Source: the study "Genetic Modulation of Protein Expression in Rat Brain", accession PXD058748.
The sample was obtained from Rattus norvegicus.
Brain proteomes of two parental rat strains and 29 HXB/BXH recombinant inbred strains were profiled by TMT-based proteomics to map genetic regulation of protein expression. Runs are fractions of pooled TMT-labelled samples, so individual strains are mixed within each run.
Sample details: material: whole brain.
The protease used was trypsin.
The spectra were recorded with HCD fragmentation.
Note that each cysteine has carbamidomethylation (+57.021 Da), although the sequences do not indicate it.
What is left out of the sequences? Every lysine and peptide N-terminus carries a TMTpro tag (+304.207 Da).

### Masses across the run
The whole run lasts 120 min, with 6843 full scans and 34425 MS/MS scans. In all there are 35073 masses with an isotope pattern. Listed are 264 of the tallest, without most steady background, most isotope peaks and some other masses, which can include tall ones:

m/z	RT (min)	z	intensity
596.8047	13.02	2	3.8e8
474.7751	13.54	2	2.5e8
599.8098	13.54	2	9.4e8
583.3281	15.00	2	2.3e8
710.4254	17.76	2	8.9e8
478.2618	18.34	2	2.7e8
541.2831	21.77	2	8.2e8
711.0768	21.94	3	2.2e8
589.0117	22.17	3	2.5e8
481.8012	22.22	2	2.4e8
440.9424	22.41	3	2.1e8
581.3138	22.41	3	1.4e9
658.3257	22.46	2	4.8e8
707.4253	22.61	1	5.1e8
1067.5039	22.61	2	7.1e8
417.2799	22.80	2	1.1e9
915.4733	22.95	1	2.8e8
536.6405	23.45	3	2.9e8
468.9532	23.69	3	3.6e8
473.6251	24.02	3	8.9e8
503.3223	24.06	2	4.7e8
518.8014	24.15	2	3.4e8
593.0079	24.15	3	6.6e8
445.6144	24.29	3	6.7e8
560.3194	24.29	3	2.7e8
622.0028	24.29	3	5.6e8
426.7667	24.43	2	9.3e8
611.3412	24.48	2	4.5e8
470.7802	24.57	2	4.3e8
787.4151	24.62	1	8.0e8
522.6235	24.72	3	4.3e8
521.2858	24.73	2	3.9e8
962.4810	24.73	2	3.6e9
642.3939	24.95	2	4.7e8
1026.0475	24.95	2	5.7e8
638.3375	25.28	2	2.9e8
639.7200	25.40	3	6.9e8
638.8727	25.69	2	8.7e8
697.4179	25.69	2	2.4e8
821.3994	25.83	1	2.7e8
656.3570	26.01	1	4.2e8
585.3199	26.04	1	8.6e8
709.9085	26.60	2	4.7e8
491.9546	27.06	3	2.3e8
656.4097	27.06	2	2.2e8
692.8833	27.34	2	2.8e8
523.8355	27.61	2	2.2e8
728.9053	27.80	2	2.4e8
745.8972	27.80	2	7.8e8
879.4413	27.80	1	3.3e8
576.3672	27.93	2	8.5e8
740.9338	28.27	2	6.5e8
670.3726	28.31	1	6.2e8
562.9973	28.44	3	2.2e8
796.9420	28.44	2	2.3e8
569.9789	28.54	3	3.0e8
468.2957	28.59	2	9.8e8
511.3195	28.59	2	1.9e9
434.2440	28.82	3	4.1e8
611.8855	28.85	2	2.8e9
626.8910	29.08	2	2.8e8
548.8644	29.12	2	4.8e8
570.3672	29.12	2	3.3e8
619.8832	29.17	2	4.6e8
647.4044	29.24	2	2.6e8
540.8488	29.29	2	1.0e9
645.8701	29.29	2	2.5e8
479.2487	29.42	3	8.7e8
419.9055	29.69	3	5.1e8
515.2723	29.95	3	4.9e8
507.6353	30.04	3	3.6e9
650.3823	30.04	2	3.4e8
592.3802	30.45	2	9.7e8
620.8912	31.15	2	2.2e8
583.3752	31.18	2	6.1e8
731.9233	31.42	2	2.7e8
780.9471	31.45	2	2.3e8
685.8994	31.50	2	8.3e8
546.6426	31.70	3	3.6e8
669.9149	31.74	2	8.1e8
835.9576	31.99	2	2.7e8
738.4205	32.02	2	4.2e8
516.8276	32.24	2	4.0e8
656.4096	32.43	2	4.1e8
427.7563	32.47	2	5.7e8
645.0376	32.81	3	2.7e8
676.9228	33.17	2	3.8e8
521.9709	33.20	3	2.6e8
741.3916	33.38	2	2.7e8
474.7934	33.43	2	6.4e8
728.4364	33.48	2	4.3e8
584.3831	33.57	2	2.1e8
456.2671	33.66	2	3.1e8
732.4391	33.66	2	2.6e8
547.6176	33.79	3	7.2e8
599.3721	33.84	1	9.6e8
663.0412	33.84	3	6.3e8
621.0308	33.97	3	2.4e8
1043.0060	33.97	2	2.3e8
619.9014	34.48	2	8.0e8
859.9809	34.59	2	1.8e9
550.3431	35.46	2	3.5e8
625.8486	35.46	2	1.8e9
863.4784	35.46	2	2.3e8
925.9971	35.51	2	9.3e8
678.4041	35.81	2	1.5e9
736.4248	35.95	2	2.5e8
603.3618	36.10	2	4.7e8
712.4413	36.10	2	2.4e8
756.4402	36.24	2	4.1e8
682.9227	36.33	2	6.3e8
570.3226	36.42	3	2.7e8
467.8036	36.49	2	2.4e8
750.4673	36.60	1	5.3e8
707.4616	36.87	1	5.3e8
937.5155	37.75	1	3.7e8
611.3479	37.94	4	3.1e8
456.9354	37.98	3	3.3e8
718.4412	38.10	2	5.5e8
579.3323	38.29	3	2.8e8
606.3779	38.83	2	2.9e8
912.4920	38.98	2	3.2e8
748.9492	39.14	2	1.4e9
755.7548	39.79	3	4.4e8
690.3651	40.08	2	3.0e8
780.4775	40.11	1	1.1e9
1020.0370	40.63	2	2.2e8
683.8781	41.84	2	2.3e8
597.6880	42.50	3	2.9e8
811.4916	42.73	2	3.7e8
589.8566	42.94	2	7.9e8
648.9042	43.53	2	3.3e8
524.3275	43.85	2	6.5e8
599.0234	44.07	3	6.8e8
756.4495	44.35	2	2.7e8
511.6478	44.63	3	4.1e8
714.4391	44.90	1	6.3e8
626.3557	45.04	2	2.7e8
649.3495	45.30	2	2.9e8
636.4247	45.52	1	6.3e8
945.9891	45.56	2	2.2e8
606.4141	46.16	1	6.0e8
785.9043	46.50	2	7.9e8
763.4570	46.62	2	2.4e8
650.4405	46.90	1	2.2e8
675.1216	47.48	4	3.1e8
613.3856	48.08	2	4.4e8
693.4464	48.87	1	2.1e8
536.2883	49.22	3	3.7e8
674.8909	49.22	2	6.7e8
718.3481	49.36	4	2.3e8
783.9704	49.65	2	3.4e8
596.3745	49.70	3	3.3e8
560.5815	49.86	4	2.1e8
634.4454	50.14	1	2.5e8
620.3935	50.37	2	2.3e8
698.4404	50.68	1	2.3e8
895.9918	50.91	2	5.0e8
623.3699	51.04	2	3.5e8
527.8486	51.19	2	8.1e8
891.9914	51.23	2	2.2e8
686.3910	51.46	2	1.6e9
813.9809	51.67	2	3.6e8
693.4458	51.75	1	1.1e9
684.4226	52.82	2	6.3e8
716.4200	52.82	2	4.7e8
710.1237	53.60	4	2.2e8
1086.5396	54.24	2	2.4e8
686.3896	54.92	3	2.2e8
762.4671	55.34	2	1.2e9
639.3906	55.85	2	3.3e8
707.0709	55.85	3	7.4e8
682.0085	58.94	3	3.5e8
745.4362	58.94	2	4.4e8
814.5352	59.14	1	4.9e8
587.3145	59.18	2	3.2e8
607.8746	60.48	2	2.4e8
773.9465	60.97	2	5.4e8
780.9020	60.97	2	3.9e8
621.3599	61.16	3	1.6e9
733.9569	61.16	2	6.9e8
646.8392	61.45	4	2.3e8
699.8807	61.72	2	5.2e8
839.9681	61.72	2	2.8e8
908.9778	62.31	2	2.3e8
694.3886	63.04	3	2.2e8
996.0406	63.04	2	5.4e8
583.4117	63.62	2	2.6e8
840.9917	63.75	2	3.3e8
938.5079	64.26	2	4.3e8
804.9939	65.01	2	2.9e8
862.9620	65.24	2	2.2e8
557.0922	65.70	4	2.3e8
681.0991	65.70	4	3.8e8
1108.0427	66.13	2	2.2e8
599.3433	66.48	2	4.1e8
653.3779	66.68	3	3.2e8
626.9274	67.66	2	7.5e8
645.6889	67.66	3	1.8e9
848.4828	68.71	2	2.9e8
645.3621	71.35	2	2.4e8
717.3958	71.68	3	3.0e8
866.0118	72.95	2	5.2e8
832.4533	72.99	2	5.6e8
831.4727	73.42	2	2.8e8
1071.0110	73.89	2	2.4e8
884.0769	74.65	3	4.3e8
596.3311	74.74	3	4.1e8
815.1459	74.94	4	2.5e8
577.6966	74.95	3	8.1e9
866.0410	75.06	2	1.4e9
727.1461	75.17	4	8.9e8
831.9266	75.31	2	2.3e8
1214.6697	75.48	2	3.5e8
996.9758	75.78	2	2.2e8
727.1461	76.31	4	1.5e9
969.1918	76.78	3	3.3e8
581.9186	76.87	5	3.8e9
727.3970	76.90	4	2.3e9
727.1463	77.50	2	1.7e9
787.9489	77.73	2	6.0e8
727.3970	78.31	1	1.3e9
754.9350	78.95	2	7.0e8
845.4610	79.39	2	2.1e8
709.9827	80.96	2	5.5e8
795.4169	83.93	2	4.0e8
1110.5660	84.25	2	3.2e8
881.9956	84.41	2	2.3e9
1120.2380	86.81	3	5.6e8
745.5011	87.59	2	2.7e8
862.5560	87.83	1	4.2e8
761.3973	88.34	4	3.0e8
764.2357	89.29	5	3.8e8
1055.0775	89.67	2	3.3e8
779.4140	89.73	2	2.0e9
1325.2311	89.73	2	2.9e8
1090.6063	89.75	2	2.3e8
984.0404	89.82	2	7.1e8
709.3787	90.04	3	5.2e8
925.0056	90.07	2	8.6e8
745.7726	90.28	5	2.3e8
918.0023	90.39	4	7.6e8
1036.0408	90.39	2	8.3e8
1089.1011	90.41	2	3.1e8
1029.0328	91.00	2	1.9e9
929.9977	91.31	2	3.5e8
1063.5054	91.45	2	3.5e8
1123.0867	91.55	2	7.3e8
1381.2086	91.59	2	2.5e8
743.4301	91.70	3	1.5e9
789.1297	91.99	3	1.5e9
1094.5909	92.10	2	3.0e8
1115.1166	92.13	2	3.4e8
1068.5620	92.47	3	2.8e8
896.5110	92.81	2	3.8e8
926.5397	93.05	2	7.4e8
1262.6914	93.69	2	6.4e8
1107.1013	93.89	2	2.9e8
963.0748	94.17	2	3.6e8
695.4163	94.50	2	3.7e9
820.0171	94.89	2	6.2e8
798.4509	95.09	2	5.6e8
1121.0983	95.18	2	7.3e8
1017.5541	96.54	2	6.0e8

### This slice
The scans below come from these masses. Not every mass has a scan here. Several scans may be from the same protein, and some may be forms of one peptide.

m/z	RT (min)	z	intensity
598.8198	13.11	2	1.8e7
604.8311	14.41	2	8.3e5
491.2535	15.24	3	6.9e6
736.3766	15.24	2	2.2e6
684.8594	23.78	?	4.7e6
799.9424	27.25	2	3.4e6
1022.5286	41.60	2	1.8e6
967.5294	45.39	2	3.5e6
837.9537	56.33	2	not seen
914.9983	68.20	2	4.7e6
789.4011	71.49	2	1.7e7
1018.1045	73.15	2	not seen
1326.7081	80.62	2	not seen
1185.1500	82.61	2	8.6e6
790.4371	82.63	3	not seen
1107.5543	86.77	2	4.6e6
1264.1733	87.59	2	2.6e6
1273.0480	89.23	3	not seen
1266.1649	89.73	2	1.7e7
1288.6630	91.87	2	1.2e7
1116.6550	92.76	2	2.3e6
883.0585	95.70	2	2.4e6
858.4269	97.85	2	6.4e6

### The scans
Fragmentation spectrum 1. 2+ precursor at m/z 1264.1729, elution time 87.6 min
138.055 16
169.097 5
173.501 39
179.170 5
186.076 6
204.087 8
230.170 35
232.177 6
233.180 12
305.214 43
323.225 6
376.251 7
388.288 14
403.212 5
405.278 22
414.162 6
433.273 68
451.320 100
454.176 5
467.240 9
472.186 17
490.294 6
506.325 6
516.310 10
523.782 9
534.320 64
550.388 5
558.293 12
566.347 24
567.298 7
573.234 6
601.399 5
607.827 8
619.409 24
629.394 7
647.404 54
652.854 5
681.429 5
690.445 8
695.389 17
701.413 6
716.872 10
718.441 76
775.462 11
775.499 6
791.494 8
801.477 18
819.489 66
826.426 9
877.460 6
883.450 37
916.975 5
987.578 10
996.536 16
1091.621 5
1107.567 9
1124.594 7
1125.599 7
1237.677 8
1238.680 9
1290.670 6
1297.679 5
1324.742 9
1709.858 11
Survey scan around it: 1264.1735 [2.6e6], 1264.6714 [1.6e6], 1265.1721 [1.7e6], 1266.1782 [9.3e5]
Fragment annotation:
451.320,y1 +K
566.347,y2 +D
695.389,y3 +E
826.426,y4 +M
883.450,y5 +G
996.536,y6 +I
1124.594,y7 +Q
1237.677,y8 +I
433.273,b1 +Q
534.320,b2 +T
647.404,b3 +L
718.441,b4 +A
819.489,b5 +T
987.578,b7 +PA
1290.670,b10 +MGD
1107.567,y7-NH3
516.310,b2-H2O
629.394,b3-H2O
701.413,b4-NH3
801.477,b5-H2O
405.278,a1
506.325,a2
619.409,a3
690.445,a4
791.494,a5
169.097,int. PA
472.186,int. PAMGD
305.214,whole tag
1125.599,y7 13C
1238.680,y8 13C
First choice: QTLATPAMGDIQIGMEDK
How sure: 99%

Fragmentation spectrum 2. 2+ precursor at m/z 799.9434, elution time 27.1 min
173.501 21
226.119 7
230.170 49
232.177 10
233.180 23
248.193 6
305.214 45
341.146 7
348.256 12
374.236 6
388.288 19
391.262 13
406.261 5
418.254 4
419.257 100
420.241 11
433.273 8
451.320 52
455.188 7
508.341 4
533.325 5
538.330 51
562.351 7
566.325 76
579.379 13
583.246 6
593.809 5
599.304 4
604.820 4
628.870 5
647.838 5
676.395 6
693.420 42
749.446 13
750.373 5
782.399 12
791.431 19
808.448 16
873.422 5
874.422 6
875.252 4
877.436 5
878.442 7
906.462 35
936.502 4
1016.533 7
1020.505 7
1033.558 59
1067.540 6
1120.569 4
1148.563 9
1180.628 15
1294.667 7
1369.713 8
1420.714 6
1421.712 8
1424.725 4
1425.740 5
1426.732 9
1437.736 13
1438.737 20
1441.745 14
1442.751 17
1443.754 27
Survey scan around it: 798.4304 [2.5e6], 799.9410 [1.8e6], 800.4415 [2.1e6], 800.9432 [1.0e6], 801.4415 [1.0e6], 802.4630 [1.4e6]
Fragment annotation:
451.320,y1 +K
579.379,y2 +Q
693.420,y3 +N
808.448,y4 +D
936.502,y5 +Q
1033.558,y6 +P
1180.628,y7 +F
419.257,b1 +N
566.325,b2 +F
791.431,b4 +PQ
906.462,b5 +D
1020.505,b6 +N
1148.563,b7 +Q
562.351,y2-NH3
676.395,y3-NH3
1016.533,y6-NH3
391.262,a1
538.330,a2
1120.569,a7
226.119,int. PQ
341.146,int. PQD
455.188,int. PQDN
583.246,int. PQDNQ
305.214,whole tag
First choice: NFPQDNQK
How sure: 99%

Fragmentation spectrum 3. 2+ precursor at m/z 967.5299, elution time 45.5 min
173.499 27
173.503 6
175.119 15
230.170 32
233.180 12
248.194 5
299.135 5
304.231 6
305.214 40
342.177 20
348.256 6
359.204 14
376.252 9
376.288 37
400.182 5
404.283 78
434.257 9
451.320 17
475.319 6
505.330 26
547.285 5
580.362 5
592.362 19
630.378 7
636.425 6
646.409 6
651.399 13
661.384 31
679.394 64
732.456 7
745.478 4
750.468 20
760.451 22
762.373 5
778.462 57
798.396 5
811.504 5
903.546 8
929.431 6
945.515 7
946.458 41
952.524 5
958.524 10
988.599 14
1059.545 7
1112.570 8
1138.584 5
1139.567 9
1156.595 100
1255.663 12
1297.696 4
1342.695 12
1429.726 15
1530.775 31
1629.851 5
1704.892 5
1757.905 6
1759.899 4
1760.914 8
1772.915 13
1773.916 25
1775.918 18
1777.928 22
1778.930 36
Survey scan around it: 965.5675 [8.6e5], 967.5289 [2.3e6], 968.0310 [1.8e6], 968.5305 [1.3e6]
Fragment annotation:
175.119,y1 +R
359.204,y3 +PS
547.285,y5 +ST
762.373,y8 +GGT
946.458,y10 +PS
1059.545,y11 +L
1156.595,y12 +P
1255.663,y13 +V
1342.695,y14 +S
1429.726,y15 +S
1530.775,y16 +T
404.283,b1 +V
505.330,b2 +T
592.362,b3 +S
679.394,b4 +S
778.462,b5 +V
988.599,b7 +PL
342.177,y3-NH3
929.431,y10-NH3
1138.584,y12-H2O
1139.567,y12-NH3
661.384,b4-H2O
760.451,b5-H2O
376.288,a1
651.399,a4
750.468,a5
958.524,precursor-H2O++
299.135,int. PSGG
400.182,int. PSGGT
305.214,whole tag
First choice: VTSSVPLPSGGTSTPSR
How sure: 99%

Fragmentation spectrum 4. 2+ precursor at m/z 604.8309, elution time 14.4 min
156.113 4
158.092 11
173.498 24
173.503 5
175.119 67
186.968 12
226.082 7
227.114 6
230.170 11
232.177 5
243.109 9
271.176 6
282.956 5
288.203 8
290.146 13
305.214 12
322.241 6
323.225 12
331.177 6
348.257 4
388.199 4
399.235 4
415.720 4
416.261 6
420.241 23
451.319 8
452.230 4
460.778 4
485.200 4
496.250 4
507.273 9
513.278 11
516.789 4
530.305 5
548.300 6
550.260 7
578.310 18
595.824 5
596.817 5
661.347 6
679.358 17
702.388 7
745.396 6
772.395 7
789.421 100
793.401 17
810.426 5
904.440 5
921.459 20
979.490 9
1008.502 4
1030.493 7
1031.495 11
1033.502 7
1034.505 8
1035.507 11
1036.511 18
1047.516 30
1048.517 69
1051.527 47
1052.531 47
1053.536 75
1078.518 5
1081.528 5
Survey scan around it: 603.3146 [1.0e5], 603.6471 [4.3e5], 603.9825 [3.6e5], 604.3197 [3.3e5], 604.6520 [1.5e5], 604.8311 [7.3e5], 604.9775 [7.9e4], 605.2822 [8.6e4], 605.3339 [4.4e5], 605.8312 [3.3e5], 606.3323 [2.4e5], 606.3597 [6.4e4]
Fragment annotation:
175.119,y1 +R
288.203,y2 +I
416.261,y3 +Q
530.305,y4 +N
702.388,y6 +AT
789.421,y7 +S
420.241,b1 +D
507.273,b2 +S
578.310,b3 +A
679.358,b4 +T
793.401,b5 +N
921.459,b6 +Q
158.092,y1-NH3
271.176,y2-NH3
399.235,y3-NH3
513.278,y4-NH3
772.395,y7-NH3
661.347,b4-H2O
904.440,b6-NH3
595.824,precursor-H2O++
305.214,whole tag
First choice: DSATNQIR
How sure: 99%

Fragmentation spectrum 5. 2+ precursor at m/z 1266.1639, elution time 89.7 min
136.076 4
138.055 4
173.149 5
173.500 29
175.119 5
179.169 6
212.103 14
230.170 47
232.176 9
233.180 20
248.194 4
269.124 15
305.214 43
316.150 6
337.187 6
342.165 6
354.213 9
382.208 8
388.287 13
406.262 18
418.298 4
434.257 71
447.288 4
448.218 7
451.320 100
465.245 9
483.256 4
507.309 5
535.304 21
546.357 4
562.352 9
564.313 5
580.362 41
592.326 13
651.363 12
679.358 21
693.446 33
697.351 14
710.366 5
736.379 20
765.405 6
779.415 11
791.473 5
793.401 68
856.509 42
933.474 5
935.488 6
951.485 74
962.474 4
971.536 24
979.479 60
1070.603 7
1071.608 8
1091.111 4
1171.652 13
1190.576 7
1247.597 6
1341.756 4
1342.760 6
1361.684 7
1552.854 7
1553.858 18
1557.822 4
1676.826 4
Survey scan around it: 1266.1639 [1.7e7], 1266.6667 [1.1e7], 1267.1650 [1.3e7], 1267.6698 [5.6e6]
Fragment annotation:
451.320,y1 +K
580.362,y2 +E
693.446,y3 +L
856.509,y4 +Y
971.536,y5 +D
1070.603,y6 +V
1171.652,y7 +T
1341.756,y9 +GL
1552.854,y11 +PN
434.257,b1 +E
535.304,b2 +T
592.326,b3 +G
679.358,b4 +S
736.379,b5 +G
793.401,b6 +G
979.479,b7 +W
1190.576,b9 +PN
1247.597,b10 +G
562.352,y2-H2O
406.262,a1
507.309,a2
651.363,a4
765.405,a6
951.485,a7
212.103,int. PN
269.124,int. PNG
316.150,int. TVD
382.208,int. PNGL
483.256,int. PNGLT
136.076,Y immonium
305.214,whole tag
1071.608,y6 13C
1342.760,y9 13C
First choice: ETGSGGWPNGLTVDYLEK
How sure: 99%

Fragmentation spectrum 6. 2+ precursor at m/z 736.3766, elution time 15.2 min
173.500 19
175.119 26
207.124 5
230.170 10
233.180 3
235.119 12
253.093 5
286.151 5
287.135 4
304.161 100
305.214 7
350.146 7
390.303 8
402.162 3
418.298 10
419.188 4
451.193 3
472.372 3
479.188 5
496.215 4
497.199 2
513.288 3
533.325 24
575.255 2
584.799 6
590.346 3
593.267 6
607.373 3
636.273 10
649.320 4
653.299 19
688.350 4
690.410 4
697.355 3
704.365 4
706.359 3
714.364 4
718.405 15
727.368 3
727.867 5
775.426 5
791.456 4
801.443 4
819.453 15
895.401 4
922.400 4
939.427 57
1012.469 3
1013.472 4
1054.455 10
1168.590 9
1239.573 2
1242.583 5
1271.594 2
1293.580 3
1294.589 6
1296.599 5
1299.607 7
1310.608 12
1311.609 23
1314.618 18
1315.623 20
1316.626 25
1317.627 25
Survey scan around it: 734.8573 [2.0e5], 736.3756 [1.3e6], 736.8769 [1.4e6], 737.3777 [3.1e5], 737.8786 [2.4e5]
Fragment annotation:
175.119,y1 +R
304.161,y2 +E
419.188,y3 +D
653.299,y5 +PH
939.427,y8 +GQT
1054.455,y9 +D
418.298,b1 +L
533.325,b2 +D
590.346,b3 +G
718.405,b4 +Q
819.453,b5 +T
1168.590,b8 +PHD
584.799,b8++
649.320,b9++ +E
286.151,y2-H2O
287.135,y2-NH3
402.162,y3-NH3
636.273,y5-NH3
922.400,y8-NH3
801.443,b5-H2O
390.303,a1
690.410,a4
791.456,a5
727.368,precursor-H2O++
727.867,precursor-NH3++
207.124,int. PH-CO
235.119,int. PH
253.093,int. HD
350.146,int. PHD
451.193,int. TPHD
479.188,int. PHDE
305.214,whole tag
First choice: LDGQTPHDER
How sure: 99%

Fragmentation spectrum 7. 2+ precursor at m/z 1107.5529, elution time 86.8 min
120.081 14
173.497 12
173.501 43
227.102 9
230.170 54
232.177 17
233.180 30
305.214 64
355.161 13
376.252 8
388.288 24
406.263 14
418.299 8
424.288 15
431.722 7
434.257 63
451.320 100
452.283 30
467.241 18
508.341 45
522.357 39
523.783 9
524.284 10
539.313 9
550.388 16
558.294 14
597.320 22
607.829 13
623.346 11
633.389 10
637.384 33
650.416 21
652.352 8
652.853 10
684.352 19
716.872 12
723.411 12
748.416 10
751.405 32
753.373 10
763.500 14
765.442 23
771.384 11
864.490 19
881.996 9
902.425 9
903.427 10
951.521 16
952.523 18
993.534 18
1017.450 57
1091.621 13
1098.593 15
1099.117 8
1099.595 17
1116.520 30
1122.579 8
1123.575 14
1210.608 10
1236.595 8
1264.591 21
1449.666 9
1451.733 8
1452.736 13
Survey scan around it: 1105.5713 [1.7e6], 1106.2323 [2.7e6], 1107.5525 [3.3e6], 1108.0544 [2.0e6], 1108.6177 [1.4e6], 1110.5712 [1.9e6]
Fragment annotation:
451.320,y1 +K
508.341,y2 +G
637.384,y3 +E
765.442,y4 +Q
951.521,y5 +W
1098.593,y6 +F
434.257,b1 +E
597.320,b2 +Y
684.352,b3 +S
771.384,b4 +S
902.425,b5 +M
1017.450,b6 +D
1116.520,b7 +V
1449.666,b9 +FW
748.416,y4-NH3
753.373,b4-H2O
406.263,a1
120.081,F immonium
305.214,whole tag
903.427,b5 13C
952.523,y5 13C
1099.595,y6 13C
First choice: EYSSMDVFWQEGK
How sure: 99%
Apparently also in the isolation window: FGGGQLEESLELQAK [z=2] - y2 522.357, b4 623.346, y3 650.416, b5 751.405, y4 763.500, b6 864.490, b7 993.534, b8 1122.579, b11 1451.733

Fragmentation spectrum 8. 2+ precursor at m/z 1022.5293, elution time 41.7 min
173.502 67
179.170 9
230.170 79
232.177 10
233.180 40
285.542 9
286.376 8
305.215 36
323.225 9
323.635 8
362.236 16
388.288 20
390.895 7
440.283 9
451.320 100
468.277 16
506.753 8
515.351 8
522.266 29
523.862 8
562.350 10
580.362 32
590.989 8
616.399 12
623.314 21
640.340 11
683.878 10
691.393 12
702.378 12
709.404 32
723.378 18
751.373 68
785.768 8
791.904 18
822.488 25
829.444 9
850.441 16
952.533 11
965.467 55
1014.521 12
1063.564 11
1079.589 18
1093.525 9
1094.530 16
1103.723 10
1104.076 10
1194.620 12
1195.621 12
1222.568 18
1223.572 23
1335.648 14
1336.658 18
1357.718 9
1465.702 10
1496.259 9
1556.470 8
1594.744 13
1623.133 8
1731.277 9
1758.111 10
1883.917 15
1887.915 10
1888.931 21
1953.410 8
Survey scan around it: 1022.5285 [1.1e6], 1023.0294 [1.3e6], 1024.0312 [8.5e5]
Fragment annotation:
451.320,y1 +K
580.362,y2 +E
709.404,y3 +E
822.488,y4 +I
1079.589,y6 +QE
1194.620,y7 +D
362.236,b1 +G
522.266,b2 +C
623.314,b3 +T
751.373,b4 +Q
850.441,b5 +V
965.467,b6 +D
1093.525,b7 +Q
1222.568,b8 +E
1335.648,b9 +I
562.350,y2-H2O
691.393,y3-H2O
723.378,a4
305.215,whole tag
1195.621,y7 13C
1223.572,b8 13C
1336.658,b9 13C
First choice: GCTQVDQEIEEK
How sure: 99%

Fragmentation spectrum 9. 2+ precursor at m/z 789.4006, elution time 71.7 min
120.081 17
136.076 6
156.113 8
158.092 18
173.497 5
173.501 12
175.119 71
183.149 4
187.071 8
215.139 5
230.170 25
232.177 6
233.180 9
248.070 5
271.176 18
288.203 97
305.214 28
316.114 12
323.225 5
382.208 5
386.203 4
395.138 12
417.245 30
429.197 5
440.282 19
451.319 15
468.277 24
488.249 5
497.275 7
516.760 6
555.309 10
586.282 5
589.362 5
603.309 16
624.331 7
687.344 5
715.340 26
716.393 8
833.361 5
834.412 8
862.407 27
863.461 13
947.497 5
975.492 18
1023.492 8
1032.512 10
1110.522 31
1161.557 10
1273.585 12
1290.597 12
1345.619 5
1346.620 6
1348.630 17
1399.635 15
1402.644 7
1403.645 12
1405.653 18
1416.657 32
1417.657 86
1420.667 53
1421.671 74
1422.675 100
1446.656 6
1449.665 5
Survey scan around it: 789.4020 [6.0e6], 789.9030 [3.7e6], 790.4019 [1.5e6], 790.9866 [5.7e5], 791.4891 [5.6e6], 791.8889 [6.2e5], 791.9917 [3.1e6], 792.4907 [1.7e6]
Fragment annotation:
175.119,y1 +R
288.203,y2 +L
417.245,y3 +E
603.309,y5 +GE
716.393,y6 +L
863.461,y7 +F
1023.492,y8 +C
1110.522,y9 +S
468.277,b1 +Y
555.309,b2 +S
715.340,b3 +C
862.407,b4 +F
975.492,b5 +L
1032.512,b6 +G
1161.557,b7 +E
1290.597,b8 +E
158.092,y1-NH3
271.176,y2-NH3
586.282,y5-NH3
440.282,a1
687.344,a3
834.412,a4
947.497,a5
187.071,int. GE
248.070,int. SC
316.114,int. GEE
395.138,int. SCF
429.197,int. LGEE
120.081,F immonium
136.076,Y immonium
305.214,whole tag
First choice: YSCFLGEELR
How sure: 99%

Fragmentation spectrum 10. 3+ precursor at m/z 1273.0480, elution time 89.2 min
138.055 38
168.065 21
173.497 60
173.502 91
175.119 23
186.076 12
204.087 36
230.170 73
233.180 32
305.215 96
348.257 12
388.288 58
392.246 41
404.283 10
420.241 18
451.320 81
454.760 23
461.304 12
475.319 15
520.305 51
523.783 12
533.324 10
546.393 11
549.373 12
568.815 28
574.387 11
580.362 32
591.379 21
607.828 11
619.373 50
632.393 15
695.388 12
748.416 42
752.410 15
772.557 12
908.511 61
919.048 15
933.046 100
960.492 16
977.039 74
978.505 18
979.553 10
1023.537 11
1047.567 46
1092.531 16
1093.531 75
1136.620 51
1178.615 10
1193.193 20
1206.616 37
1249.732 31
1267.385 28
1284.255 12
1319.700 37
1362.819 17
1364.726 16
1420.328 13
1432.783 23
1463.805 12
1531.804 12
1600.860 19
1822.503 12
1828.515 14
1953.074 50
Fragment annotation:
451.320,y1 +K
580.362,y2 +E
695.388,y3 +D
752.410,y4 +G
908.511,y5 +R
454.760,y5++
1023.537,y6 +D
1136.620,y7 +I
568.815,y7++
1364.726,y9 +ID
1463.805,y10 +V
1600.860,y11 +H
1953.074,y15
977.039,y15++
1193.193,y16++ +K
1249.732,y17++ +L
1362.819,y19++ +LI
1420.328,y20++ +D
392.246,b1 +S
520.305,b2 +Q
619.373,b3 +V
748.416,b4 +E
978.505,b6 +TE
1093.531,b7 +D
1206.616,b8 +L
1319.700,b9 +I
1432.783,b10 +L
933.046,b11++ +K
960.492,b6-H2O
591.379,a3
1178.615,a8
1267.385,precursor-NH3+++
546.393,int. LK
772.557,int. LILK
305.215,whole tag
First choice: SQVETEDLILKPGVVHVIDIDRGDEK
How sure: 90%

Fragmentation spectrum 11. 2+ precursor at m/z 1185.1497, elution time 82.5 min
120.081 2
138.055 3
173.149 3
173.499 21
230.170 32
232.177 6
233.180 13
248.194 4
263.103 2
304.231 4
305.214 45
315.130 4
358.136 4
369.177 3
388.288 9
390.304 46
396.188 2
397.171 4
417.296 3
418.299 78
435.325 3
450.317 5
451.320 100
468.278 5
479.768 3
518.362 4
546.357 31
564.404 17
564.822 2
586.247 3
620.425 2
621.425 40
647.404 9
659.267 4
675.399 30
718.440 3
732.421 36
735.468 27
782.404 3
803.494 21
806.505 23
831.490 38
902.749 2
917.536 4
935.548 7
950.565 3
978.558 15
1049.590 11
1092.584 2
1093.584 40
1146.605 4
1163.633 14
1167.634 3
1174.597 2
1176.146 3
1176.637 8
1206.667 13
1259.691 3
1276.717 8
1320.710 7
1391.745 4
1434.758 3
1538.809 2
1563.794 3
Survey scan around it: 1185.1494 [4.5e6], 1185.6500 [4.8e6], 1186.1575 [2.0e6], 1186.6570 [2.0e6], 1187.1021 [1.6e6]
Fragment annotation:
451.320,y1 +K
564.404,y2 +I
621.425,y3 +G
735.468,y4 +N
806.505,y5 +A
935.548,y6 +E
1049.590,y7 +N
1163.633,y8 +N
1276.717,y9 +I
1391.745,y10 +D
1538.809,y11 +F
418.299,b1 +I
546.357,b2 +Q
675.399,b3 +E
732.421,b4 +G
831.490,b5 +V
978.558,b6 +F
1093.584,b7 +D
1206.667,b8 +I
1320.710,b9 +N
1434.758,b10 +N
1563.794,b11 +E
718.440,y4-NH3
917.536,y6-H2O
1146.605,y8-NH3
1259.691,y9-NH3
390.304,a1
518.362,a2
647.404,a3
803.494,a5
950.565,a6
1176.146,precursor-H2O++
1176.637,precursor-NH3++
263.103,int. FD
315.130,int. QEG
358.136,int. NNE
120.081,F immonium
305.214,whole tag
First choice: IQEGVFDINNEANGIK
How sure: 99%

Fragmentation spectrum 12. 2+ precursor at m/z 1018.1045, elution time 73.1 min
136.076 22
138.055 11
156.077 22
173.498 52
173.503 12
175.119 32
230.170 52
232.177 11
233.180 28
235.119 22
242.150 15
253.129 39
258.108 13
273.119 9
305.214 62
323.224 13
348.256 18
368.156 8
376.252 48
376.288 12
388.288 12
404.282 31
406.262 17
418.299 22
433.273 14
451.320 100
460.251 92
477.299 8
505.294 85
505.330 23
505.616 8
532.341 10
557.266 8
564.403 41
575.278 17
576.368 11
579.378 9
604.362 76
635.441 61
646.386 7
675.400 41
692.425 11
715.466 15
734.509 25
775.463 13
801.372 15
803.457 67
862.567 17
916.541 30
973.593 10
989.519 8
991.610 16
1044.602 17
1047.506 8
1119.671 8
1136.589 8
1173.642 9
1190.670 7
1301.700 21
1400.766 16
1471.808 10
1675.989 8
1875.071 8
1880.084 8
Fragment annotation:
451.320,y1 +K
564.403,y2 +L
635.441,y3 +A
734.509,y4 +V
862.567,y5 +Q
991.610,y6 +E
1119.671,y7 +Q
376.252,b1 +A
505.294,b2 +E
604.362,b3 +V
675.400,b4 +A
803.457,b5 +Q
916.541,b6 +L
1044.602,b7 +Q
1173.642,b8 +E
1301.700,b9 +Q
1400.766,b10 +V
1471.808,b11 +A
973.593,y6-H2O
348.256,a1
477.299,a2
576.368,a3
775.463,a5
242.150,int. QL
258.108,int. QE
305.214,whole tag
First choice: AEVAQLQEQVALK
How sure: 99%
Apparently also in the isolation window: VQNVEDFVPEDGLDR [z=2] - y1 175.119, y4 460.251, b2 532.341, y5 575.278, b3 646.386, y7 801.372, b6 989.519, y9 1047.506, b7 1136.589

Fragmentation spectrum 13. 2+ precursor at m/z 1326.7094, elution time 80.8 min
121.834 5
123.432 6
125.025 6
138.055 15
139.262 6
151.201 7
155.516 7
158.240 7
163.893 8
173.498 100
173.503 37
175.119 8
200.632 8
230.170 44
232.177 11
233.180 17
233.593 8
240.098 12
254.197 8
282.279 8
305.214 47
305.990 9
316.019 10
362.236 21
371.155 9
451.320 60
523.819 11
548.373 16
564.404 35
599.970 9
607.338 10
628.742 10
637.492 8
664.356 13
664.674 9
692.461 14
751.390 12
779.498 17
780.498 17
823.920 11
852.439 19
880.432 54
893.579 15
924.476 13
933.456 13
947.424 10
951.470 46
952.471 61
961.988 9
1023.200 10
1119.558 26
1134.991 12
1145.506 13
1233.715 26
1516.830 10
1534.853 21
Fragment annotation:
451.320,y1 +K
564.404,y2 +L
692.461,y3 +Q
779.498,y4 +S
362.236,b1 +G
607.338,b4 +GST
664.356,b5 +G
751.390,b6 +S
880.432,b7 +E
951.470,b8 +A
1119.558,b10 +PA
1516.830,y11-NH3
933.456,b8-H2O
852.439,a7
305.214,whole tag
780.498,y4 13C
First choice: GGSTGSEAPAPGFPENLSQLK
How sure: 99%

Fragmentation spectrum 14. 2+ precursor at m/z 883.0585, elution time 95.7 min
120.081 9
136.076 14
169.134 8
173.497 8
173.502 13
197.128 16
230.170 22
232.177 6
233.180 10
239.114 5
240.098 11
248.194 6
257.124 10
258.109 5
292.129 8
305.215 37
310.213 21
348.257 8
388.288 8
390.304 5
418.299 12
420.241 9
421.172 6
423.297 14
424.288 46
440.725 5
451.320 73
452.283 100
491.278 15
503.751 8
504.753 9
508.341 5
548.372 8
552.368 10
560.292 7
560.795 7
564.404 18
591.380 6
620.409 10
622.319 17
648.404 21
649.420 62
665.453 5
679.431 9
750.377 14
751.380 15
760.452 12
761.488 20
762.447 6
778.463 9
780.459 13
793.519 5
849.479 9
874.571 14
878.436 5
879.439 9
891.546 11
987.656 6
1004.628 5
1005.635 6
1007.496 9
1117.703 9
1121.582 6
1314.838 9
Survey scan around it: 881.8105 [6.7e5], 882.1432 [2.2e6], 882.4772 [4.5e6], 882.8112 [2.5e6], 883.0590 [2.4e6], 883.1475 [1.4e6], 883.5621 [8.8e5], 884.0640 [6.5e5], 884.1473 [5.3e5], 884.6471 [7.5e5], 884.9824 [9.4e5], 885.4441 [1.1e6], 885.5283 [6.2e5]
Fragment annotation:
451.320,y1 +K
552.368,y2 +T
649.420,y3 +P
778.463,y4 +E
891.546,y5 +L
1004.628,y6 +I
452.283,b1 +F
648.404,b3 +PV
761.488,b4 +L
874.571,b5 +I
987.656,b6 +L
760.452,y4-H2O
424.288,a1
620.409,a3
169.134,int. PV-CO
197.128,int. PV
310.213,int. PVL
423.297,int. PVLI
120.081,F immonium
305.215,whole tag
First choice: FPVLILEPTK
How sure: 99%
Apparently also in the isolation window: DAMQQQLAEYQELLDIK [z=3] - b2 491.278, y2 564.404, b3 622.319, y3 679.431, b4 750.377, b5 878.436

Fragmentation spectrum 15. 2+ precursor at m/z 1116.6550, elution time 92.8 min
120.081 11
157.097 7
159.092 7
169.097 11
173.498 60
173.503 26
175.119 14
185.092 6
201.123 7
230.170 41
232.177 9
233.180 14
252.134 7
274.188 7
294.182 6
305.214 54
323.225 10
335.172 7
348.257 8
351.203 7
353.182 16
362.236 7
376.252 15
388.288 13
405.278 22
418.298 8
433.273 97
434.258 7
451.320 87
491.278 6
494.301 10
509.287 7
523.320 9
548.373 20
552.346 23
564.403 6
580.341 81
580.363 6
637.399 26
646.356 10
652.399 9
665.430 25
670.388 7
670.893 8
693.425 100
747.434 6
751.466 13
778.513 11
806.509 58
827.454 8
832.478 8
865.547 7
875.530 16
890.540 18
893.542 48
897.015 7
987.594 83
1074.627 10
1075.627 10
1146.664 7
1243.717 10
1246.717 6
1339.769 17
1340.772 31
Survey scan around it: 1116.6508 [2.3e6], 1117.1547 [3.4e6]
Fragment annotation:
451.320,y1 +K
637.399,y2 +W
890.540,y5 +PVG
987.594,y6 +P
1074.627,y7 +S
1339.769,y10 +PPA
670.388,y10++
433.273,b1 +Q
580.341,b2 +F
693.425,b3 +L
806.509,b4 +I
893.542,b5 +S
875.530,b5-H2O
405.278,a1
552.346,a2
665.430,a3
778.513,a4
865.547,a5
157.097,int. VG
169.097,int. PA
185.092,int. SP
201.123,int. IS
294.182,int. PPV
351.203,int. PPVG
353.182,int. SPPA
120.081,F immonium
159.092,W immonium
305.214,whole tag
670.893,y10++ 13C
1075.627,y7 13C
First choice: QFLISPPASPPVGWK
How sure: 99%

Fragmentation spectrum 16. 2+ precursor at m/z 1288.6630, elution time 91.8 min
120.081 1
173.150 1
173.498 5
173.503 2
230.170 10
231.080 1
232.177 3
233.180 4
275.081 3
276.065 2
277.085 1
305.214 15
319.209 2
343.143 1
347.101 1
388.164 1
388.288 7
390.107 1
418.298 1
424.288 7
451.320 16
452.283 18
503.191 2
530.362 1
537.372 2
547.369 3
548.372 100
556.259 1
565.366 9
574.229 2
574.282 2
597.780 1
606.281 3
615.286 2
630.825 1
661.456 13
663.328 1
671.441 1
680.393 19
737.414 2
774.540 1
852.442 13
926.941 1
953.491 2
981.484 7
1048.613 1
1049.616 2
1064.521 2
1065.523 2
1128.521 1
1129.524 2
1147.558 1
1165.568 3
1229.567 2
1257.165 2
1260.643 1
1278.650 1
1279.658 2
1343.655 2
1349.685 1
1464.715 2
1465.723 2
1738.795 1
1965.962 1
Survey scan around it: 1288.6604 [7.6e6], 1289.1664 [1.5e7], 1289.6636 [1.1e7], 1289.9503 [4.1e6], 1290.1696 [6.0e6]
Fragment annotation:
451.320,y1 +K
548.372,y2 +P
661.456,y3 +L
774.540,y4 +L
1048.613,y6 +CN
452.283,b1 +F
565.366,b2 +L
680.393,b3 +D
737.414,b4 +G
852.442,b5 +D
981.484,b6 +E
1128.521,b7 +M[+15.9949]
1229.567,b8 +T
530.362,y2-H2O
1064.521,b7-CH4SO
1165.568,b8-CH4SO
1278.650,b9-CH4SO
1349.685,b10-CH4SO
1464.715,b11-CH4SO
1738.795,b13-CH4SO
424.288,a1
537.372,a2
953.491,a6
1279.658,precursor-H2O++
275.081,int. CN
276.065,int. DC
277.085,int. EM[+15.9949]
347.101,int. ADC
388.164,int. CNL
390.107,int. DCN
503.191,int. DCNL
120.081,F immonium
305.214,whole tag
1049.616,y6 13C
1065.523,b7-CH4SO 13C
1129.524,b7 13C
1465.723,b11-CH4SO 13C
First choice: FLDGDEM[+15.9949]TLADCNLLPK
How sure: 99%

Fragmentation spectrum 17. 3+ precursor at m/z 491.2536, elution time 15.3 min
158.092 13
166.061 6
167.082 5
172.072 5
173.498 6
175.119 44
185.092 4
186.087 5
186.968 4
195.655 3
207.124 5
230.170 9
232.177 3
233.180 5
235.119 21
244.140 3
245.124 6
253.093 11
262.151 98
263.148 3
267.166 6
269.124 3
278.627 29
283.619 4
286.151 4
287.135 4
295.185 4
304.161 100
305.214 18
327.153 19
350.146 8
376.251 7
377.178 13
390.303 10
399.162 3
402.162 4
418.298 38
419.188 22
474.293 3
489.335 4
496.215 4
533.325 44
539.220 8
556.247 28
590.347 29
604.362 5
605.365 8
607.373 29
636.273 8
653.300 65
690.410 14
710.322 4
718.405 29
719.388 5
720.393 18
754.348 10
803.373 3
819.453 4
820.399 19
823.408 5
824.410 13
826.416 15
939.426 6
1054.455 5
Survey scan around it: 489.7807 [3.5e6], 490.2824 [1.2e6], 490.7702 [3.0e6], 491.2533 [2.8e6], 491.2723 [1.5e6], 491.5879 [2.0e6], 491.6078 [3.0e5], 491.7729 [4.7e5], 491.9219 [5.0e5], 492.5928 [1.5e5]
The same neutral mass as scan 6, in a different charge state and at about the same time. Recurring here: scan 6's b4, b5, y1, y2, y3, y5, y8 and y9.
Fragment annotation:
175.119,y1 +R
304.161,y2 +E
419.188,y3 +D
556.247,y4 +H
278.627,y4++
653.300,y5 +P
327.153,y5++
754.348,y6 +T
939.426,y8 +GQ
1054.455,y9 +D
418.298,b1 +L
533.325,b2 +D
590.347,b3 +G
718.405,b4 +Q
819.453,b5 +T
158.092,y1-NH3
286.151,y2-H2O
287.135,y2-NH3
402.162,y3-NH3
539.220,y4-NH3
636.273,y5-NH3
390.303,a1
690.410,a4
186.087,int. GQ
207.124,int. PH-CO
235.119,int. PH
253.093,int. HD
350.146,int. PHD
305.214,whole tag
First choice: LDGQTPHDER
How sure: 99%

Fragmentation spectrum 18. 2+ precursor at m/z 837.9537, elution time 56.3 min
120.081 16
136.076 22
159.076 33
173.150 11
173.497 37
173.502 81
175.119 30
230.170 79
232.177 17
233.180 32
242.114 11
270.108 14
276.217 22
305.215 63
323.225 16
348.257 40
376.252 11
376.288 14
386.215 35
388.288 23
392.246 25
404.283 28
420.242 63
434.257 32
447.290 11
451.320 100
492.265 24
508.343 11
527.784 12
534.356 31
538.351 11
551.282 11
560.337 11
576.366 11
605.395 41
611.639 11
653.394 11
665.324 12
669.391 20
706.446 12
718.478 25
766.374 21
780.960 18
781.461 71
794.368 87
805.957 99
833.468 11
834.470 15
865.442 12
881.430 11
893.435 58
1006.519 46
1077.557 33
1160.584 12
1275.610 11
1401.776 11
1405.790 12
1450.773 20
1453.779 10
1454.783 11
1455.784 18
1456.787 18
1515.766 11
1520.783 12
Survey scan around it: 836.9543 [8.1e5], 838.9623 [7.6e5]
Fragment annotation:
451.320,y1 +K
669.391,y3 +AM[+15.9949]
420.242,b1 +D
551.282,b2 +M
665.324,b3 +N
794.368,b4 +E
893.435,b5 +V
1006.519,b6 +L
1077.557,b7 +A
534.356,y2-CH4SO
605.395,y3-CH4SO
718.478,y4-CH4SO
392.246,a1
766.374,a4
865.442,a5
805.957,precursor-CH4SO++
305.215,whole tag
First choice: DMNEVLAM[+15.9949]K
How sure: 99%

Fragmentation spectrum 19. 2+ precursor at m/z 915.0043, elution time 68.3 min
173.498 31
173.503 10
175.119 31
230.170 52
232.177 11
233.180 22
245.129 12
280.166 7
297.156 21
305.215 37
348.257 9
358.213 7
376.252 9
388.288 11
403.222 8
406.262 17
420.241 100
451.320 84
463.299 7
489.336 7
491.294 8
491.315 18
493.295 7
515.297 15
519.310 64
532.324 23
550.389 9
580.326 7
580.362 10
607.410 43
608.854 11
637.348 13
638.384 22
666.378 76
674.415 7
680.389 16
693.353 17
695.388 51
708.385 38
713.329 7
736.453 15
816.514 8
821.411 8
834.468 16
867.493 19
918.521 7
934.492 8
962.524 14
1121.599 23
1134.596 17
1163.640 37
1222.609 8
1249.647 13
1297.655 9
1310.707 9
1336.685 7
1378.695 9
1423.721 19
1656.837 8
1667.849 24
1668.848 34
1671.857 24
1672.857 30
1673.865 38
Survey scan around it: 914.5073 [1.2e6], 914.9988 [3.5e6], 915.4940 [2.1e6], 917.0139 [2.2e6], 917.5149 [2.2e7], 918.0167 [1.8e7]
Fragment annotation:
451.320,y1 +K
550.389,y2 +V
607.410,y3 +G
736.453,y4 +E
867.493,y5 +M
1163.640,y8 +PAQ
1310.707,y9 +F
420.241,b1 +D
519.310,b2 +V
666.378,b3 +F
834.468,b5 +PA
962.524,b6 +Q
1222.609,b8 +ME
1378.695,b10 +GV
491.315,a2
638.384,a3
245.129,int. FP
297.156,int. PAQ
305.215,whole tag
First choice: DVFPAQMEGVK
How sure: 90%

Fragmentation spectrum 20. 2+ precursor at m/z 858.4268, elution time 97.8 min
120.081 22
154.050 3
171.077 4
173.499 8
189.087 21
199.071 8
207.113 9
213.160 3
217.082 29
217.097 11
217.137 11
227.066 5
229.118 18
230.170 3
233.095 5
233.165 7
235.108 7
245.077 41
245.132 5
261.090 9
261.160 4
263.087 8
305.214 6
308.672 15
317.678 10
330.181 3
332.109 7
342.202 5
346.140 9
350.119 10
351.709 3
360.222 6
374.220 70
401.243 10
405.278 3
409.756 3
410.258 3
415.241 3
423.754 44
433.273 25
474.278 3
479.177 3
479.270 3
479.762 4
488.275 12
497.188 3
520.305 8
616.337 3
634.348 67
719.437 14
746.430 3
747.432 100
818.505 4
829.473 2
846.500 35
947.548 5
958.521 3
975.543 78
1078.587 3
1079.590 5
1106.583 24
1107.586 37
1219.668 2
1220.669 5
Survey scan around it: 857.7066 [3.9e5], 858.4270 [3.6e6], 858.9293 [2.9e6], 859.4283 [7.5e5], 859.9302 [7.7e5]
Fragment annotation:
263.087,y2 +ED
350.119,y3 +S
497.188,y4 +F
433.273,b1 +Q
520.305,b2 +S
634.348,b3 +N
747.432,b4 +L
846.500,b5 +V
975.543,b6 +E
1106.583,b7 +M
1219.668,b8 +I
245.077,y2-H2O
332.109,y3-H2O
479.177,y4-H2O
616.337,b3-H2O
829.473,b5-NH3
958.521,b6-NH3
405.278,a1
719.437,a4
818.505,a5
947.548,a6
1078.587,a7
189.087,int. SE-CO
199.071,int. SE-H2O
207.113,int. FS-CO
213.160,int. LV
217.082,int. SE
217.097,int. FS-H2O
217.137,int. MI-CO
229.118,int. VE
233.095,int. EM-CO
233.165,int. IF-CO
235.108,int. FS
245.132,int. MI
261.090,int. EM
261.160,int. IF
342.202,int. LVE
120.081,F immonium
305.214,whole tag
First choice: QSNLVEMIFSED
How sure: 99%

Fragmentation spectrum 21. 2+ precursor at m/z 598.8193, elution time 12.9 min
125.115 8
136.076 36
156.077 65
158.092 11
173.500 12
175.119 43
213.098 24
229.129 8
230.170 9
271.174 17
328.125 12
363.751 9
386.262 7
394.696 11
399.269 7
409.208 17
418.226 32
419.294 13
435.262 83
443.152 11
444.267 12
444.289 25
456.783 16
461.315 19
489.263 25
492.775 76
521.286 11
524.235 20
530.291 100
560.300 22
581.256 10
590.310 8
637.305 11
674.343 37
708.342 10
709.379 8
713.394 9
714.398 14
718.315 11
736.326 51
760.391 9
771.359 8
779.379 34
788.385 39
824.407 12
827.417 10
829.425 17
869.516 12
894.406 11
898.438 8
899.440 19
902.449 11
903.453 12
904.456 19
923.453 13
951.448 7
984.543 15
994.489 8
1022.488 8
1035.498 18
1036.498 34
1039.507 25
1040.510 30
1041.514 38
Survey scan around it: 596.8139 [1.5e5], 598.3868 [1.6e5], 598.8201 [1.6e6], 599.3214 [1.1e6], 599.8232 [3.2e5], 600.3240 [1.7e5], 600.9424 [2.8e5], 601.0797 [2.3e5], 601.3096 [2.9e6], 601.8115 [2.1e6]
Fragment annotation:
156.077,y1 +H
213.098,y2 +G
328.125,y3 +D
443.152,y4 +D
736.326,y7 +PPV
461.315,b1 +R
869.516,b5
435.262,b5++
984.543,b6 +D
492.775,b6++
521.286,b7++ +G
718.315,y7-H2O
590.310,precursor-NH3++
409.208,int. PPVD
524.235,int. PPVDD
581.256,int. PPVDDG
First choice: RPPVDDGH
How sure: 99%

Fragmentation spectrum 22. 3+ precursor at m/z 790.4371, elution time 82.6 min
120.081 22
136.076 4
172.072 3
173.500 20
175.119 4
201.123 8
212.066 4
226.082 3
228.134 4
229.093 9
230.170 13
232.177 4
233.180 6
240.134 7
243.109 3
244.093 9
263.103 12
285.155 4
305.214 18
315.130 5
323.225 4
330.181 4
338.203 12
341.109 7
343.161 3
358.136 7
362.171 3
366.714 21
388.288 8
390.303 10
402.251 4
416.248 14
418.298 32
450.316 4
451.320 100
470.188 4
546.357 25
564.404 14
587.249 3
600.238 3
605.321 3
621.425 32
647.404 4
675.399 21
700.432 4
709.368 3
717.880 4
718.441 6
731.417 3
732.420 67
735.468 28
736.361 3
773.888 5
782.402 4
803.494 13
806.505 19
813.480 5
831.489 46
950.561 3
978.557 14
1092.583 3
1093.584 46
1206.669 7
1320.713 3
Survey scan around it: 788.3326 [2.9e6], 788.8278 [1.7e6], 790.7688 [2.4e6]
The same neutral mass as scan 11, at another charge and at about the same time. The peaks in common include scan 11's b7, b8, b9, y1, y2, y3, y4 and y5.
Fragment annotation:
451.320,y1 +K
564.404,y2 +I
621.425,y3 +G
735.468,y4 +N
806.505,y5 +A
418.298,b1 +I
546.357,b2 +Q
675.399,b3 +E
732.420,b4 +G
831.489,b5 +V
978.557,b6 +F
1093.584,b7 +D
1206.669,b8 +I
1320.713,b9 +N
718.441,y4-NH3
813.480,b5-H2O
390.303,a1
647.404,a3
803.494,a5
950.561,a6
172.072,int. NG
226.082,int. NE-H2O
228.134,int. IN
229.093,int. NN
243.109,int. ANG
244.093,int. NE
263.103,int. FD
285.155,int. NGI
315.130,int. QEG
343.161,int. DIN
358.136,int. NNE
362.171,int. VFD
120.081,F immonium
305.214,whole tag
First choice: IQEGVFDINNEANGIK
How sure: 99%

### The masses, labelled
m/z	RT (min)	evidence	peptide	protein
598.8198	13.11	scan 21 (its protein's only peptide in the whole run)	RPPVDDGH	Smim13 (rests on one peptide)
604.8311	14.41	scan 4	DSATNQIR	Ptprz1
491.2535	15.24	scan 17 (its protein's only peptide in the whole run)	LDGQTPHDER	Smarca5 (rests on one peptide)
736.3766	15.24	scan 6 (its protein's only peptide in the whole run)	LDGQTPHDER	Smarca5 (rests on one peptide)
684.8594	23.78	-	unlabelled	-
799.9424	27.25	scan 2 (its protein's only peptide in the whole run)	NFPQDNQK	Usp32 (rests on one peptide)
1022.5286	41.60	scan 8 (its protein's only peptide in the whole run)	GCTQVDQEIEEK	Fndc3a (rests on one peptide)
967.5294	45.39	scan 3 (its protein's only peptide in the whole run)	VTSSVPLPSGGTSTPSR	Snx17 (rests on one peptide)
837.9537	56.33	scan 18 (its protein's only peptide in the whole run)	DMNEVLAM[+15.9949]K	Ankmy2 (rests on one peptide)
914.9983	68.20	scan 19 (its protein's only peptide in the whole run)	DVFPAQMEGVK	Tomm40l (rests on one peptide)
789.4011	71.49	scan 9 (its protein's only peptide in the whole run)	YSCFLGEELR	Emb (rests on one peptide)
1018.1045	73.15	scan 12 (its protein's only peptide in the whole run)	AEVAQLQEQVALK	Ppfibp2 (rests on one peptide)
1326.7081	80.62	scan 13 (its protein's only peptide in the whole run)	GGSTGSEAPAPGFPENLSQLK	Ado (rests on one peptide)
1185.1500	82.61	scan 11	IQEGVFDINNEANGIK	Rab2a
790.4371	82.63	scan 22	IQEGVFDINNEANGIK	Rab2a
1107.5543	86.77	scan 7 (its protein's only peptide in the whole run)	EYSSMDVFWQEGK	Sgpl1 (rests on one peptide)
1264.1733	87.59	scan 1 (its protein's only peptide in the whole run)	QTLATPAMGDIQIGMEDK	Rims1 (rests on one peptide)
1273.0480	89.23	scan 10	SQVETEDLILKPGVVHVIDIDRGDEK	Aqp4
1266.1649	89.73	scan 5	ETGSGGWPNGLTVDYLEK	Lrp1
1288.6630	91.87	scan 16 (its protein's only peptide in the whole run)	FLDGDEM[+15.9949]TLADCNLLPK	Clic4 (rests on one peptide)
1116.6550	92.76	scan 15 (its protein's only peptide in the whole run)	QFLISPPASPPVGWK	Rcan1 (rests on one peptide)
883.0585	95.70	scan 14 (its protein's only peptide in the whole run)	FPVLILEPTK	Map3k5 (rests on one peptide)
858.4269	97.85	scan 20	QSNLVEMIFSED	Txndc17